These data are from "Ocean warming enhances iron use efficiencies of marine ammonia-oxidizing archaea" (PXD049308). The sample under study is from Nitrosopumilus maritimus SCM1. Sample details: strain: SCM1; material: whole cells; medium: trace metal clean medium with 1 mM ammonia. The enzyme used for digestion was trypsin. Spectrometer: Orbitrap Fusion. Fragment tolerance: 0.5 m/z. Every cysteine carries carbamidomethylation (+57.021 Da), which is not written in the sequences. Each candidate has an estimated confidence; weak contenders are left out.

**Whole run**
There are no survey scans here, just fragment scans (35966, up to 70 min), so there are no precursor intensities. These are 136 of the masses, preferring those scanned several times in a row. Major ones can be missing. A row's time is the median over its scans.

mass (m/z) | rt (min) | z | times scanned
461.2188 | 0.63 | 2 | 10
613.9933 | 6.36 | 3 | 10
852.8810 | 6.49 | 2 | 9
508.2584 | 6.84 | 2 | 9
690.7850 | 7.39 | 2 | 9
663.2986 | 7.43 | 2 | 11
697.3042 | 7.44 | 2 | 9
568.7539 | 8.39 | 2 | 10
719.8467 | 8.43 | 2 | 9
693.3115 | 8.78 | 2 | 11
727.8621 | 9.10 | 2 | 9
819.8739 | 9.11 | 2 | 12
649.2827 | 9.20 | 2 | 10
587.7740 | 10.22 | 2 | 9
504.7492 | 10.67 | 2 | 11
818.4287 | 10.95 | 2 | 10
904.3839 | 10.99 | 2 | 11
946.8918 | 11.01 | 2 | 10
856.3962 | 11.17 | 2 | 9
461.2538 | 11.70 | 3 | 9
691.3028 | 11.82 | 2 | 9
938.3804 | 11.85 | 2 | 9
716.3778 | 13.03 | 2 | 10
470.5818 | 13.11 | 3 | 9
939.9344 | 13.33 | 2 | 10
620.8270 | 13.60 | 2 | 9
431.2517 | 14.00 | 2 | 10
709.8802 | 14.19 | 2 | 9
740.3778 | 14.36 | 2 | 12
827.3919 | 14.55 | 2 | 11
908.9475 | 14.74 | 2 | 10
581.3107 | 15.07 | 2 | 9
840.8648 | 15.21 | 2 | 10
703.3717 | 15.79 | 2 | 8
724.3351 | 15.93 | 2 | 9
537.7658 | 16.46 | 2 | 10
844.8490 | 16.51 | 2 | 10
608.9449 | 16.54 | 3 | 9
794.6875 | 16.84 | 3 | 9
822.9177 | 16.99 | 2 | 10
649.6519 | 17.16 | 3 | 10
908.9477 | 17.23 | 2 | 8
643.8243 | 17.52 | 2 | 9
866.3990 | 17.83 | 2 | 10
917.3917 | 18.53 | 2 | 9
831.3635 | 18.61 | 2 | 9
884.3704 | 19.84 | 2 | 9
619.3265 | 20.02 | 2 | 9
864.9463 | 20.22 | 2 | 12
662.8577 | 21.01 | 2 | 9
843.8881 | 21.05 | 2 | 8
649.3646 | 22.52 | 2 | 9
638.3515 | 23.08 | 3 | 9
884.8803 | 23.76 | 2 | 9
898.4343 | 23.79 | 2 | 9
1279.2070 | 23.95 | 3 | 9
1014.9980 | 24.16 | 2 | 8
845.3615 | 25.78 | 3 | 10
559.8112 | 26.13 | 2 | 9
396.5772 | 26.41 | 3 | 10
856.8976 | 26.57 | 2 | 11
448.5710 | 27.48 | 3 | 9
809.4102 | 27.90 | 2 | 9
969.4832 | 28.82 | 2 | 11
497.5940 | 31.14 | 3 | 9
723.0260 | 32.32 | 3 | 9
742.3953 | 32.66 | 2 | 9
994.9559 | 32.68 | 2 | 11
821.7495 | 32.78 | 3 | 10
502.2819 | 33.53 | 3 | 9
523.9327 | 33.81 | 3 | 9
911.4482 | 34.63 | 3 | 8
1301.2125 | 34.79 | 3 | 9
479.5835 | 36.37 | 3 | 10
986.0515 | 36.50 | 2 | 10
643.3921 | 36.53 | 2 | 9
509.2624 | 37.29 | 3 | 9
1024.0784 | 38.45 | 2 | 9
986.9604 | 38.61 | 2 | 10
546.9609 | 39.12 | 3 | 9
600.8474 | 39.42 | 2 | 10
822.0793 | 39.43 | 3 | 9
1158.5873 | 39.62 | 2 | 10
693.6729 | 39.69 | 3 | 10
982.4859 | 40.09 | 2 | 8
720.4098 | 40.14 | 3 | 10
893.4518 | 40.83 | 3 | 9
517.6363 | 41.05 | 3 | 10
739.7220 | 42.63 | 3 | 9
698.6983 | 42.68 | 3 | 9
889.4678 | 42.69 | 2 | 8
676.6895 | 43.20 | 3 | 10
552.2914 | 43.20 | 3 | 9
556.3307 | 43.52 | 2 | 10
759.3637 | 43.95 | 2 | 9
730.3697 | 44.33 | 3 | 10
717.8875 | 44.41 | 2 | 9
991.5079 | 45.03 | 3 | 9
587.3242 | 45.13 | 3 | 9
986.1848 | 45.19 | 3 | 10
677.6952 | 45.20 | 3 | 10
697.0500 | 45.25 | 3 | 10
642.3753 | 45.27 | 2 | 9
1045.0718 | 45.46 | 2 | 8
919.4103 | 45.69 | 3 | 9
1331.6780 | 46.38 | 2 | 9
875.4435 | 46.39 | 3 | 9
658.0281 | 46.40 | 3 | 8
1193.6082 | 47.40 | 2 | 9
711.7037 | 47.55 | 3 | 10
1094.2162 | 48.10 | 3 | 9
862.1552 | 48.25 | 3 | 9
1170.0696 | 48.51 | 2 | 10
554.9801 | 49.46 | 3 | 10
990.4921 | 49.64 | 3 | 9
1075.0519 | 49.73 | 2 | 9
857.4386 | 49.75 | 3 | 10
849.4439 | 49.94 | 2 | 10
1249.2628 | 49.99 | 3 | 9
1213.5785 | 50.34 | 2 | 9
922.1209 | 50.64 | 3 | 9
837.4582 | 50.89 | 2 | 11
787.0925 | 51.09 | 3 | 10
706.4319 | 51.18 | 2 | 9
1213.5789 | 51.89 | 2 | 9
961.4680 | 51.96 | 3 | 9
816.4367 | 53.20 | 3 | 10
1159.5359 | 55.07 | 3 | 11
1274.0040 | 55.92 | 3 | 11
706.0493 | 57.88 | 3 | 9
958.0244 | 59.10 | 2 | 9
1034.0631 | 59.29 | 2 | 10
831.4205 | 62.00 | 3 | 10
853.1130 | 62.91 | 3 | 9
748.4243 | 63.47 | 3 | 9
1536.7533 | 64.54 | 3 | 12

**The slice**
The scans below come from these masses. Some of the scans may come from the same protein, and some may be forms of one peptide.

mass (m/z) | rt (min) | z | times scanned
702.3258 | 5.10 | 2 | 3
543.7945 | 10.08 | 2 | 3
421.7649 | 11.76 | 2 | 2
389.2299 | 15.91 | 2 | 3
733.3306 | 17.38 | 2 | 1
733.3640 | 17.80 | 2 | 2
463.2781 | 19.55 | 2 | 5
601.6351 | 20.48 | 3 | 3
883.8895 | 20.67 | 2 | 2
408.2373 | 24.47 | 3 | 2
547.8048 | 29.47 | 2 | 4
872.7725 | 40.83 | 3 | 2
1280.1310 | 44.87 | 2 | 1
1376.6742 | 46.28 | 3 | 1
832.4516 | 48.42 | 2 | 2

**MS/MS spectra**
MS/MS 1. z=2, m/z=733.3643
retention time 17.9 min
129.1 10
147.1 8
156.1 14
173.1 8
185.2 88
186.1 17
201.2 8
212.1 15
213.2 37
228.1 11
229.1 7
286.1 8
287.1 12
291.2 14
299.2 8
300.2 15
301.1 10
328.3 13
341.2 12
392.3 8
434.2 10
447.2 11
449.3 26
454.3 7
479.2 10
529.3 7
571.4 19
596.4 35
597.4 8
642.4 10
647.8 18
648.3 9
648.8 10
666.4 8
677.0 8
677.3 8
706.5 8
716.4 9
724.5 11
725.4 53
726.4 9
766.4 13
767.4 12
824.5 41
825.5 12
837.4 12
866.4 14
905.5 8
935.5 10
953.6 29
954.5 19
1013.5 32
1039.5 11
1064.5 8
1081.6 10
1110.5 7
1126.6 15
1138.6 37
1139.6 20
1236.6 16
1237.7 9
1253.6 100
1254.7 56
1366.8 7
Candidate: VIDGQEVEFGTSGK
Conf.: very strong
Source protein: DUF3179 domain-containing protein (Nmar_1096, A9A4L4)
Fragment annotation: 147.1 is y1, 185.2 is a2, 213.2 is b2, 291.2 is y3, 300.2 is a3, 328.3 is b3, 392.3 is y4, 449.3 is y5, 596.4 is y6, 597.4 is y6 iso1, 642.4 is b6, 725.4 is y7, 726.4 is y7 iso1, 824.5 is y8, 825.5 is y8 iso1, 935.5 is y9-H2O, 953.6 is y9, 954.5 is y9 iso1, 1064.5 is y10-NH3, 1081.6 is y10, 1138.6 is y11, 1139.6 is y11 iso1, 1236.6 is y12-NH3, 1237.7 is y12-NH3 iso1, 1253.6 is y12, 1254.7 is y12 iso1, 1366.8 is y13

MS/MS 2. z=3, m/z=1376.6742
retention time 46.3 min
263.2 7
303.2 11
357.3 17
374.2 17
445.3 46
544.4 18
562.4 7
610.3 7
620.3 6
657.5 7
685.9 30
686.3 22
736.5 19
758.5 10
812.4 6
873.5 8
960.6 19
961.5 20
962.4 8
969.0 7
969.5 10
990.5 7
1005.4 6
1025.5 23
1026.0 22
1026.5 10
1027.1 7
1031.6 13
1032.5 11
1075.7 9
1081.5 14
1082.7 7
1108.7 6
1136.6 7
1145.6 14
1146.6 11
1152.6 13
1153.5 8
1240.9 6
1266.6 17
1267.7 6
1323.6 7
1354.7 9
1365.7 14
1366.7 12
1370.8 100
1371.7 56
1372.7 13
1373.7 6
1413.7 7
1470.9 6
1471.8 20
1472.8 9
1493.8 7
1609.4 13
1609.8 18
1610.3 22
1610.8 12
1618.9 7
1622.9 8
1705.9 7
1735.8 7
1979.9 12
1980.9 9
Candidate: DLCVAHNGTIANVQELSNLVGGCSFTPQNASDTLVAAQR
Conf.: very strong
Source protein: Amidophosphoribosyltransferase (purF, A9A5G6)
Fragment annotation: 303.2 is y2, 357.3 is y3-NH3, 374.2 is y3, 445.3 is y4, 544.4 is y5, 657.5 is y6, 685.9 is y13 2+, 736.5 is y14 2+, 758.5 is y7, 873.5 is y8, 960.6 is y9, 969.0 is b18 2+, 990.5 is y19 2+, 1025.5 is b19 2+, 1031.6 is y10, 1081.5 is b10, 1145.6 is y11, 1146.6 is y11 iso1, 1152.6 is b11, 1266.6 is b12, 1267.7 is b12 iso1, 1365.7 is b13, 1366.7 is b13 iso1, 1471.8 is y14, 1472.8 is y14 iso1, 1493.8 is b14, 1618.9 is y15, 1622.9 is b15, 1705.9 is y16, 1735.8 is b16, 1979.9 is y19, 1980.9 is y19 iso1

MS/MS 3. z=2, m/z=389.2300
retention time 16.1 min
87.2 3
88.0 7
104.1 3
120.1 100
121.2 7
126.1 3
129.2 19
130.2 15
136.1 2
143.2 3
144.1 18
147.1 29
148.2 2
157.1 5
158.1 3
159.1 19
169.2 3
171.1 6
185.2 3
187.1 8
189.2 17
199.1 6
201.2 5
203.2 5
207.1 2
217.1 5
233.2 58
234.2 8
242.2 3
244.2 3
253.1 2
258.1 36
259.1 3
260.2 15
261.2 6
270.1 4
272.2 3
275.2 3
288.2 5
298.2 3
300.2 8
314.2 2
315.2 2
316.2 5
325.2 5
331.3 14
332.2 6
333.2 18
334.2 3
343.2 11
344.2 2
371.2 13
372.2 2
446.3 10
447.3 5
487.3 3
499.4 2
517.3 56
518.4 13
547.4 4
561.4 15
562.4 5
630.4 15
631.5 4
Candidate: FIADAIK
Conf.: very strong
Source protein: Small ribosomal subunit protein uS7 (rps7, A9A467)
Fragment annotation: 129.2 is y1-H2O, 147.1 is y1, 233.2 is a2, 242.2 is y2-H2O, 260.2 is y2, 331.3 is y3, 446.3 is y4, 499.4 is y5-H2O, 517.3 is y5, 630.4 is y6

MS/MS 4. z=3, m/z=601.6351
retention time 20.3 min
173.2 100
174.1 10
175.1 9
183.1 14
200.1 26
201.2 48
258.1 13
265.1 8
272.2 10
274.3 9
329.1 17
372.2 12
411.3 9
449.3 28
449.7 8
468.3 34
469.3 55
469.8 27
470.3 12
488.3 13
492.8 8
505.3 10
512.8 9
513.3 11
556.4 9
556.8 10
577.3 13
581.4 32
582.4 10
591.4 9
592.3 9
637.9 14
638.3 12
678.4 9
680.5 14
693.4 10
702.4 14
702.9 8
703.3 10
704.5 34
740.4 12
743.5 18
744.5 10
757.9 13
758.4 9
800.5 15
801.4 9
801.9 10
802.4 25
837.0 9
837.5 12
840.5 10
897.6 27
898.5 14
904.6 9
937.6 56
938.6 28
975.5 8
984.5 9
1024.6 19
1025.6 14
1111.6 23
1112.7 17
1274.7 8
Candidate: SIAQEYSSPCVIGHVR
Conf.: very strong
Source protein: Amidophosphoribosyltransferase (purF, A9A5G6)
Fragment annotation: 173.2 is a2, 175.1 is y1, 201.2 is b2, 272.2 is b3, 274.3 is y2, 372.2 is a4, 411.3 is y3, 468.3 is y4, 469.3 is y8 2+, 512.8 is y9 2+, 556.4 is y10 2+, 581.4 is y5, 582.4 is y5 iso1, 637.9 is y11 2+, 680.5 is y6, 702.4 is y12 2+, 801.9 is y14 2+, 840.5 is y7, 937.6 is y8, 938.6 is y8 iso1, 1024.6 is y9, 1025.6 is y9 iso1, 1111.6 is y10, 1112.7 is y10 iso1, 1274.7 is y11

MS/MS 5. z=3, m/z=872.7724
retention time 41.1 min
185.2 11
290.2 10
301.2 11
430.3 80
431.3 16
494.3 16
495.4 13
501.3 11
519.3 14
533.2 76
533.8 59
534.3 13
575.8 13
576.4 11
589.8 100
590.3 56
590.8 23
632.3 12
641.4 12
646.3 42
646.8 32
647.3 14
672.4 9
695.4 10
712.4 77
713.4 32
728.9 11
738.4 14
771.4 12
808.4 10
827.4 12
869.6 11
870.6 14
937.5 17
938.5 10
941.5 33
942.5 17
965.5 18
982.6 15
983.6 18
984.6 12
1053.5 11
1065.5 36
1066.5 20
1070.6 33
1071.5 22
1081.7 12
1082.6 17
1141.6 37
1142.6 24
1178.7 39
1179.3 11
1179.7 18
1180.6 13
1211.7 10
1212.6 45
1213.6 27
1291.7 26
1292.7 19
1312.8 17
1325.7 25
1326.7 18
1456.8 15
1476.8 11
Candidate: PIEEHMAEQLILAAENDPNAPSVK
Conf.: very strong
Source protein: Small ribosomal subunit protein uS7 (rps7, A9A467)
Fragment annotation: 430.3 is y4, 431.3 is y4 iso1, 501.3 is y5, 533.2 is b9 2+, 589.8 is b10 2+, 646.3 is b11 2+, 712.4 is y7, 713.4 is y7 iso1, 738.4 is b13 2+, 808.4 is b7, 827.4 is y8, 937.5 is b8, 938.5 is b8 iso1, 941.5 is y9, 942.5 is y9 iso1, 1065.5 is b9, 1066.5 is b9 iso1, 1070.6 is y10, 1071.5 is y10 iso1, 1141.6 is y11, 1178.7 is b10, 1212.6 is y12, 1213.6 is y12 iso1, 1291.7 is b11, 1292.7 is b11 iso1, 1325.7 is y13, 1326.7 is y13 iso1

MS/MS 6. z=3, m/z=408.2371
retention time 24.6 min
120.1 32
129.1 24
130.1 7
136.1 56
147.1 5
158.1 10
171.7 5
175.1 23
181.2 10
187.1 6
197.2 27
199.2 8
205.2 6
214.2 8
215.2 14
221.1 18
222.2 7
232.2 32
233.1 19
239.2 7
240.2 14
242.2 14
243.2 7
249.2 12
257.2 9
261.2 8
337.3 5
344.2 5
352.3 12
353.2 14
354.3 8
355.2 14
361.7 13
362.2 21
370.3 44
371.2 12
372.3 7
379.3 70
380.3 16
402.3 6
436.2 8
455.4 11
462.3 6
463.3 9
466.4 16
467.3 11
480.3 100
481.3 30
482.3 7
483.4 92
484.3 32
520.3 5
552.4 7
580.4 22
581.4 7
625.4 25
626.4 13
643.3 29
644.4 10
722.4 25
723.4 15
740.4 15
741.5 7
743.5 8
Candidate: KQILPYTFGR
Conf.: very strong
Source protein: Small ribosomal subunit protein uS7 (rps7, A9A467)
Fragment annotation: 120.1 is immonium F, 129.1 is b2 2+, 136.1 is immonium Y, 158.1 is y1-NH3, 175.1 is y1, 215.2 is y2-NH3, 232.2 is y2, 239.2 is b2-H2O, 240.2 is b2-NH3, 242.2 is b4 2+, 257.2 is b2, 352.3 is b3-H2O, 353.2 is b3-NH3, 370.3 is b3, 371.2 is b3 iso1, 379.3 is y3, 380.3 is y3 iso1, 402.3 is prec-H2O 3+, 455.4 is a4, 462.3 is y4-H2O, 463.3 is y4-NH3, 466.4 is b4-NH3, 480.3 is y4, 481.3 is y4 iso1, 483.4 is b4, 484.3 is b4 iso1, 580.4 is b5, 581.4 is b5 iso1, 625.4 is y5-H2O, 626.4 is y5-H2O iso1, 643.3 is y5, 644.4 is y5 iso1, 722.4 is y6-H2O, 723.4 is y6-H2O iso1, 740.4 is y6, 741.5 is y6 iso1, 743.5 is b6

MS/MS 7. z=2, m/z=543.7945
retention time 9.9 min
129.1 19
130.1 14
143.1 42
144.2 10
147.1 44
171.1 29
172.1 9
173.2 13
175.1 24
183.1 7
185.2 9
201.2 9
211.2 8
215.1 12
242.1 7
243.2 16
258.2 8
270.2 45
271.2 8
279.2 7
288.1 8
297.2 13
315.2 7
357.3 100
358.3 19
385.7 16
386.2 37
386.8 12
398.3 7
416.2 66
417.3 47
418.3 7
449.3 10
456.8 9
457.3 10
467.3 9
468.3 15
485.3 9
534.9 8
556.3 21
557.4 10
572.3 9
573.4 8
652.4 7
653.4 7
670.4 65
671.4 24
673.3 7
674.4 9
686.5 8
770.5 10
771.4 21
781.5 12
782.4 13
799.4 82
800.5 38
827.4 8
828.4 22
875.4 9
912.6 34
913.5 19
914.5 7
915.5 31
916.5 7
Candidate: SSLENAQPLK
Conf.: very strong
Source protein: Amidophosphoribosyltransferase (purF, A9A5G6)
Fragment annotation: 129.1 is y1-H2O, 147.1 is y1 or a2, 175.1 is b2, 242.1 is y2-H2O, 243.2 is y2-NH3, 270.2 is b3-H2O, 279.2 is y5 2+, 288.1 is b3, 357.3 is y3, 358.3 is y3 iso1, 456.8 is y8 2+, 467.3 is y4-H2O, 468.3 is y4-NH3, 485.3 is y4, 534.9 is prec-H2O 2+, 556.3 is y5, 557.4 is y5 iso1, 652.4 is y6-H2O, 653.4 is y6-NH3, 670.4 is y6, 671.4 is y6 iso1, 781.5 is y7-H2O, 782.4 is y7-NH3, 799.4 is y7, 800.5 is y7 iso1, 827.4 is b8, 912.6 is y8, 913.5 is y8 iso1

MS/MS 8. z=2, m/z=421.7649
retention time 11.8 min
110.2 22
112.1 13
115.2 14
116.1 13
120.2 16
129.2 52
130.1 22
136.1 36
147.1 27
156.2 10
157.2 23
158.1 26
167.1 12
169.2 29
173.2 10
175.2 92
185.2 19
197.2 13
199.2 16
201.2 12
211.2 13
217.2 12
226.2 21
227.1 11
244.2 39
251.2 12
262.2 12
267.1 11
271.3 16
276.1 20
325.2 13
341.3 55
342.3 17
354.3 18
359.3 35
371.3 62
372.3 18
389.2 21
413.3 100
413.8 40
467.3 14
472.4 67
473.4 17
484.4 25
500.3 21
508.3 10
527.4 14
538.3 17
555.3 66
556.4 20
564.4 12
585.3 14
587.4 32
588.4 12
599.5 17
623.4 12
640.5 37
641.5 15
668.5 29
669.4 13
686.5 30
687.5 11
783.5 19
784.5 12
Candidate: RVDLALR
Conf.: very strong
Source protein: Small ribosomal subunit protein uS7 (rps7, A9A467)
Fragment annotation: 129.2 is a1, 157.2 is y1-H2O, 175.2 is y1, 271.3 is y2-NH3, 341.3 is y3-H2O, 354.3 is b3-NH3, 359.3 is y3, 371.3 is b3, 372.3 is b3 iso1, 467.3 is b4-NH3, 472.4 is y4, 473.4 is y4 iso1, 484.4 is b4, 555.3 is b5, 556.4 is b5 iso1, 587.4 is y5, 588.4 is y5 iso1, 668.5 is b6, 686.5 is y6, 687.5 is y6 iso1

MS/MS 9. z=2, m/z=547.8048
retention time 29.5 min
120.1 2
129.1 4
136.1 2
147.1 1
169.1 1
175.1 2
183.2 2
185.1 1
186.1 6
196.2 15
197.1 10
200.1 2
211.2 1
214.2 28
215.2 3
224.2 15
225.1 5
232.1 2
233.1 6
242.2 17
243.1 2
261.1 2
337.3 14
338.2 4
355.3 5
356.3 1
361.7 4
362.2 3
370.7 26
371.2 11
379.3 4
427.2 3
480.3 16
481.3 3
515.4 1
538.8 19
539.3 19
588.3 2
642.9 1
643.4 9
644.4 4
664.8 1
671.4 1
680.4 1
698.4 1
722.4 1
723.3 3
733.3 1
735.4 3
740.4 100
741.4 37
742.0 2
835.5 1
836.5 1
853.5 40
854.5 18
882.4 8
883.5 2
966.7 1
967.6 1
Against scan 6, this peptide measures about 128.09 Da lighter. The peaks in common include that scan's y1, y3, y4, y5 and y6. Moved by the same mass: that scan's b3 to 242.2 (b2 here), b4 to 355.3 (b3 here).
Candidate: QILPYTFGR
Conf.: very strong
Source protein: Small ribosomal subunit protein uS7 (rps7, A9A467)
Fragment annotation: 175.1 is y1, 214.2 is a2 or y2-H2O, 224.2 is b2-H2O, 242.2 is b2, 337.3 is b3-H2O, 355.3 is b3, 356.3 is b3 iso1, 361.7 is y6-H2O 2+, 362.2 is y3-NH3, 370.7 is y6 2+, 379.3 is y3, 427.2 is y7 2+, 480.3 is y4, 481.3 is y4 iso1, 538.8 is prec-H2O 2+, 643.4 is y5, 644.4 is y5 iso1, 723.3 is y6-NH3, 740.4 is y6, 741.4 is y6 iso1, 853.5 is y7, 854.5 is y7 iso1

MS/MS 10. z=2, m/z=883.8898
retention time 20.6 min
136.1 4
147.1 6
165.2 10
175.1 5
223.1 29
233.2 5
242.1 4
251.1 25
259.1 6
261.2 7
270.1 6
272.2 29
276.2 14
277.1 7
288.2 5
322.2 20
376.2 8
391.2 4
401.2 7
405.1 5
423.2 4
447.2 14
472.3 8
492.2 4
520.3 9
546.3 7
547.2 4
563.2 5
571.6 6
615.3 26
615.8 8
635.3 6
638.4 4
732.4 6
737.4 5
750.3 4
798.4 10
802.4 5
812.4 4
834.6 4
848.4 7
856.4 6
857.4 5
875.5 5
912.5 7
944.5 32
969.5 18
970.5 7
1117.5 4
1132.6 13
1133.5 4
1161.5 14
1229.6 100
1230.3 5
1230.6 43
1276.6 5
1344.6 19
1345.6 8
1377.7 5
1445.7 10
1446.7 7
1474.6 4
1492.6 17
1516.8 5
Candidate: SYATDPYGNYYAEPR
Conf.: very strong
Source protein: DUF3179 domain-containing protein (Nmar_1096, A9A4L4)
Fragment annotation: 136.1 is immonium Y, 175.1 is y1, 223.1 is a2, 233.2 is b2-H2O, 251.1 is b2, 272.2 is y2, 322.2 is b3, 401.2 is y3, 405.1 is b4-H2O, 423.2 is b4, 472.3 is y4, 520.3 is b5-H2O, 615.3 is y10 2+, 798.4 is y6 or b7, 912.5 is y7, 969.5 is y8 or b9, 1132.6 is y9 or b10, 1229.6 is y10, 1344.6 is y11, 1345.6 is y11 iso1, 1445.7 is y12, 1446.7 is y12 iso1, 1516.8 is y13

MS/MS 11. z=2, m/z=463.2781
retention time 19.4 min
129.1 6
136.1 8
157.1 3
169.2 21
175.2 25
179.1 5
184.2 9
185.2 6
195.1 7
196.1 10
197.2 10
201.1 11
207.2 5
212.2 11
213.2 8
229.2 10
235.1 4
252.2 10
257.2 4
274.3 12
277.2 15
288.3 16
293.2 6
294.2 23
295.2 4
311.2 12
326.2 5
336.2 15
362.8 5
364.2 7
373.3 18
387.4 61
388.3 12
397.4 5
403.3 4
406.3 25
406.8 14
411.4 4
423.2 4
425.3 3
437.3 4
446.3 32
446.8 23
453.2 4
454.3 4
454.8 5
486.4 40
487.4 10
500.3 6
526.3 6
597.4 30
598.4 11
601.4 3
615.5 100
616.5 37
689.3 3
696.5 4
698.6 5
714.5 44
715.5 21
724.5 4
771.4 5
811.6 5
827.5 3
Candidate: NPVEVLVR
Conf.: very strong
Source protein: Small ribosomal subunit protein uS7 (rps7, A9A467)
Fragment annotation: 157.1 is y1-H2O, 175.2 is y1, 184.2 is a2, 195.1 is b2-NH3, 212.2 is b2, 257.2 is y2-NH3, 274.3 is y2, 293.2 is b3-H2O, 294.2 is b3-NH3, 311.2 is b3, 387.4 is y3, 388.3 is y3 iso1, 406.3 is y7 2+, 423.2 is b4-NH3, 454.3 is prec-H2O 2+, 486.4 is y4, 487.4 is y4 iso1, 615.5 is y5, 616.5 is y5 iso1, 696.5 is y6-H2O, 714.5 is y6, 715.5 is y6 iso1, 811.6 is y7

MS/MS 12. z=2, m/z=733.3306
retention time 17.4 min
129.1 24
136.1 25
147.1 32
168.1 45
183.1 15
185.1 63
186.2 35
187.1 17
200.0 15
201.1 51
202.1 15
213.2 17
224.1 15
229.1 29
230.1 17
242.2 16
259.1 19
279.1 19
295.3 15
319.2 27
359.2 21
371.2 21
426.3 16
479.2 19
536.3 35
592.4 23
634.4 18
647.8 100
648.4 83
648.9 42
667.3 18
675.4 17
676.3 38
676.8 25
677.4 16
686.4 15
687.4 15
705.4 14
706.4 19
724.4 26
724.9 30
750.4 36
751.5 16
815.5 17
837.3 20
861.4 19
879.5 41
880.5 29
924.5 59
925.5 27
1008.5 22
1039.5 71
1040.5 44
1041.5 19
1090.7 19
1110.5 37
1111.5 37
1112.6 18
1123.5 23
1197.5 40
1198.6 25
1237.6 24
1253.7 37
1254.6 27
Candidate: DLNDEETIDM[+15.9949]VR
Conf.: very strong
Source protein: Amidophosphoribosyltransferase (purF, A9A5G6)
Fragment annotation: 201.1 is a2, 229.1 is b2, 536.3 is y4, 724.4 is prec-H2O 2+, 750.4 is y6, 751.5 is y6 iso1, 861.4 is y7-H2O, 879.5 is y7, 880.5 is y7 iso1, 1008.5 is y8, 1123.5 is y9, 1237.6 is y10

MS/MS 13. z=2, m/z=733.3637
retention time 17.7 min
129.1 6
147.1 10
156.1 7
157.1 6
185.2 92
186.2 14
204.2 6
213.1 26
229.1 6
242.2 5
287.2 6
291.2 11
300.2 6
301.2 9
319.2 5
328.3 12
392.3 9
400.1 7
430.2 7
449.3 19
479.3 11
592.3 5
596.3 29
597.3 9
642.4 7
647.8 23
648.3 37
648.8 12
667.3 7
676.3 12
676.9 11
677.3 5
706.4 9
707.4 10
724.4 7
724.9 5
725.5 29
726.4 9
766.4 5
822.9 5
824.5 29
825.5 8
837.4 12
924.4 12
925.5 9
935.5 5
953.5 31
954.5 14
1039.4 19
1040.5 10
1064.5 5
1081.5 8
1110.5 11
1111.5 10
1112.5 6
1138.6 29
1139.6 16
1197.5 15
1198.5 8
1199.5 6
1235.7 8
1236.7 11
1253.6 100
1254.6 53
The same precursor as scan 1 and at about the same time. The peaks in common include that scan's y5, y6, y7, y8, y9, y10, y11 and y12.
Candidate: VIDGQEVEFGTSGK
Conf.: very strong
Source protein: DUF3179 domain-containing protein (Nmar_1096, A9A4L4)
Fragment annotation: 129.1 is y1-H2O, 147.1 is y1, 185.2 is a2, 204.2 is y2, 213.1 is b2, 291.2 is y3, 300.2 is a3, 328.3 is b3, 392.3 is y4, 449.3 is y5, 596.3 is y6, 597.3 is y6 iso1, 642.4 is b6, 707.4 is y7-H2O, 725.5 is y7, 726.4 is y7 iso1, 824.5 is y8, 825.5 is y8 iso1, 935.5 is y9-H2O, 953.5 is y9, 954.5 is y9 iso1, 1064.5 is y10-NH3, 1081.5 is y10, 1138.6 is y11, 1139.6 is y11 iso1, 1235.7 is y12-H2O, 1236.7 is y12-NH3, 1253.6 is y12, 1254.6 is y12 iso1

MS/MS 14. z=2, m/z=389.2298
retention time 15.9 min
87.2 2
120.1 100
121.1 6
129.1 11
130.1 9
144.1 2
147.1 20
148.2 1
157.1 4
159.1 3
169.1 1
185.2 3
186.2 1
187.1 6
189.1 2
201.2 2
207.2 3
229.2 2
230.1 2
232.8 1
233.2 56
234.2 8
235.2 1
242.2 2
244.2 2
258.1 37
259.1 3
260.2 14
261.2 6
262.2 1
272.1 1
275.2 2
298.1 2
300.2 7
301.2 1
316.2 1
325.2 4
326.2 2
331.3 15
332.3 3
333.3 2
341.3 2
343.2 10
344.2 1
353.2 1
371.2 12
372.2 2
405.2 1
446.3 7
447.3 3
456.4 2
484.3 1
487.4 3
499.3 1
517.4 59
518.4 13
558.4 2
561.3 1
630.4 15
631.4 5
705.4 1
Same precursor as scan 3 and at about the same time. Shared peaks include that scan's y1, y2, y3, y4, y5 and y6.
Candidate: FIADAIK
Conf.: very strong
Source protein: Small ribosomal subunit protein uS7 (rps7, A9A467)
Fragment annotation: 129.1 is y1-H2O, 147.1 is y1, 233.2 is a2, 244.2 is b2-NH3, 260.2 is y2, 261.2 is b2, 331.3 is y3, 332.3 is b3, 446.3 is y4, 447.3 is b4, 517.4 is y5, 630.4 is y6, 631.4 is b6

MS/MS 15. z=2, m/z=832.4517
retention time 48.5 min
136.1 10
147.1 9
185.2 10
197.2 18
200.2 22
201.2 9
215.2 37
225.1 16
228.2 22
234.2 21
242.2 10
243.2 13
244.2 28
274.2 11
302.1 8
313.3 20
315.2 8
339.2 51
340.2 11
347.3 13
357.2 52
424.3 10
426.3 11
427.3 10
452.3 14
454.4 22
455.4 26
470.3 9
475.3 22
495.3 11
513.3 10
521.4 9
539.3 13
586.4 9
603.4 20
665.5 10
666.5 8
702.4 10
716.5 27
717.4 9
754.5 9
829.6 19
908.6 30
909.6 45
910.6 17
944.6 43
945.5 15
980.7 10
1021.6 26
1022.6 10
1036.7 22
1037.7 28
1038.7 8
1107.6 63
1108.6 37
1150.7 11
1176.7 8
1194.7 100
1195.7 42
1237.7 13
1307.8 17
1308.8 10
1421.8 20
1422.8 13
Candidate: EINLSYDILQQLSK
Conf.: very strong
Source protein: Nucleotidyl transferase (Nmar_0424, A9A5C1)
Fragment annotation: 136.1 is immonium Y, 147.1 is y1, 215.2 is a2, 225.1 is b2-H2O, 234.2 is y2, 243.2 is b2, 339.2 is b3-H2O, 347.3 is y3, 357.2 is b3, 452.3 is b4-H2O, 470.3 is b4, 475.3 is y4, 539.3 is b5-H2O, 586.4 is y5-NH3, 603.4 is y5, 702.4 is b6-H2O, 716.5 is y6, 717.4 is y6 iso1, 829.6 is y7, 944.6 is y8, 945.5 is y8 iso1, 1107.6 is y9, 1108.6 is y9 iso1, 1176.7 is y10-H2O, 1194.7 is y10, 1195.7 is y10 iso1, 1307.8 is y11, 1308.8 is y11 iso1, 1421.8 is y12, 1422.8 is y12 iso1

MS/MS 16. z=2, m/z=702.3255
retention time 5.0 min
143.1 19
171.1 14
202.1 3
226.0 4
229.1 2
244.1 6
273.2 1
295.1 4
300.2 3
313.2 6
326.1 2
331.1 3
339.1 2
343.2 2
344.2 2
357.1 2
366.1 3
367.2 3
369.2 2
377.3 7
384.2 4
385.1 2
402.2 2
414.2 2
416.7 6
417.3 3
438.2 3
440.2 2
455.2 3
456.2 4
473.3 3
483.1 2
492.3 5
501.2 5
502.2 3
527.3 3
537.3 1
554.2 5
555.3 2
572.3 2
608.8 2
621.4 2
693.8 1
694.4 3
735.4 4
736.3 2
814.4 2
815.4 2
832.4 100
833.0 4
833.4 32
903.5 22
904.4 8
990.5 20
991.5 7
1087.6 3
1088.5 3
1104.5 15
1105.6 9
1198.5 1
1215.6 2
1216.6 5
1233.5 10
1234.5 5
Candidate: AVENSAPNEDTTR
Conf.: very strong
Source protein: Small ribosomal subunit protein uS7 (rps7, A9A467)
Fragment annotation: 143.1 is a2, 171.1 is b2, 300.2 is b3, 377.3 is y3, 414.2 is b4, 416.7 is y7 2+, 473.3 is a5, 492.3 is y4, 501.2 is b5, 554.2 is b6-H2O, 572.3 is b6, 621.4 is y5, 735.4 is y6, 736.3 is y6 iso1, 814.4 is y7-H2O, 832.4 is y7, 903.5 is y8, 904.4 is y8 iso1, 990.5 is y9, 991.5 is y9 iso1, 1104.5 is y10, 1105.6 is y10 iso1, 1215.6 is y11-H2O, 1216.6 is y11-NH3, 1233.5 is y11, 1234.5 is y11 iso1

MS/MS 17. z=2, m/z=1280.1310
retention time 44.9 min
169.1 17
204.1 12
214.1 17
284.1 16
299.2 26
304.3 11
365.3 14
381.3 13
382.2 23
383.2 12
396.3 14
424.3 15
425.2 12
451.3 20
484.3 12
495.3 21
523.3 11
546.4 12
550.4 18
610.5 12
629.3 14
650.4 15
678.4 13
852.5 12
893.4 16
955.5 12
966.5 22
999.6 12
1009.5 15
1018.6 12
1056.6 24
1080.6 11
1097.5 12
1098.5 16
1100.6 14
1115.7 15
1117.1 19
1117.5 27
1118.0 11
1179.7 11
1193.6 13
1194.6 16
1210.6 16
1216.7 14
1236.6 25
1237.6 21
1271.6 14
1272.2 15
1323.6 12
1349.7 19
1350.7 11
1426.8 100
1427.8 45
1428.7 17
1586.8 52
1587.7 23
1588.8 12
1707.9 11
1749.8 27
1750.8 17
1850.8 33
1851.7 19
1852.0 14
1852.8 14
Candidate: VGGLPVSVTYCPLCYTNQVFER
Conf.: very strong
Source protein: DUF3179 domain-containing protein (Nmar_1096, A9A4L4)
Fragment annotation: 214.1 is b3, 299.2 is a4, 304.3 is y2, 396.3 is a5, 424.3 is b5, 451.3 is y3, 495.3 is a6, 523.3 is b6, 550.4 is y4, 610.5 is b7, 678.4 is y5, 893.4 is y7, 955.5 is b10-H2O, 966.5 is y15-H2O 2+, 1056.6 is y8, 1117.1 is y18 2+, 1216.7 is y9, 1426.8 is y11, 1427.8 is y11 iso1, 1586.8 is y12, 1587.7 is y12 iso1, 1749.8 is y13, 1750.8 is y13 iso1, 1850.8 is y14, 1851.7 is y14 iso1

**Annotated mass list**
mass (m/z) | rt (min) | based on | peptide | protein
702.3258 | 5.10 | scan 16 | AVENSAPNEDTTR | rps7
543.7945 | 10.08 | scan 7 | SSLENAQPLK | purF
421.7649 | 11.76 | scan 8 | RVDLALR | rps7
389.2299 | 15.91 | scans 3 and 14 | FIADAIK | rps7
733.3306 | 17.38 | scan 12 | DLNDEETIDM[+15.9949]VR | purF
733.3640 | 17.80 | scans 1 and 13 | VIDGQEVEFGTSGK | DUF3179 domain-containing protein (A9A4L4)
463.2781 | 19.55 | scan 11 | NPVEVLVR | rps7
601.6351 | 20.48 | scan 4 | SIAQEYSSPCVIGHVR | purF
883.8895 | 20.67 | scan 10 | SYATDPYGNYYAEPR | DUF3179 domain-containing protein (A9A4L4)
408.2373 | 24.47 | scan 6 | KQILPYTFGR | rps7
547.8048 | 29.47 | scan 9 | QILPYTFGR | rps7
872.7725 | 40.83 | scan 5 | PIEEHMAEQLILAAENDPNAPSVK | rps7
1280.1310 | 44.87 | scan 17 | VGGLPVSVTYCPLCYTNQVFER | DUF3179 domain-containing protein (A9A4L4)
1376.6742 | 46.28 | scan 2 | DLCVAHNGTIANVQELSNLVGGCSFTPQNASDTLVAAQR | purF
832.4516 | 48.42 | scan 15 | EINLSYDILQQLSK | Nucleotidyl transferase (A9A5C1)

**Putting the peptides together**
- Scans 1, 10, 13 and 17: 3 peptides of DUF3179 domain-containing protein (Nmar_1096, A9A4L4). These scans cover residues 127-162 and 228-242 of its 375 residues.
- Scans 2, 4, 7 and 12: 4 peptides of Amidophosphoribosyltransferase (purF, A9A5G6). These scans cover residues 73-88, 95-104, 107-145 and 422-433 of its 489 residues.
- Scans 3, 5, 6, 8, 9, 11, 14 and 16: 7 peptides of Small ribosomal subunit protein uS7 (rps7, A9A467). These scans cover residues 33-42, 102-122, 141-154 and 163-186 of its 199 residues.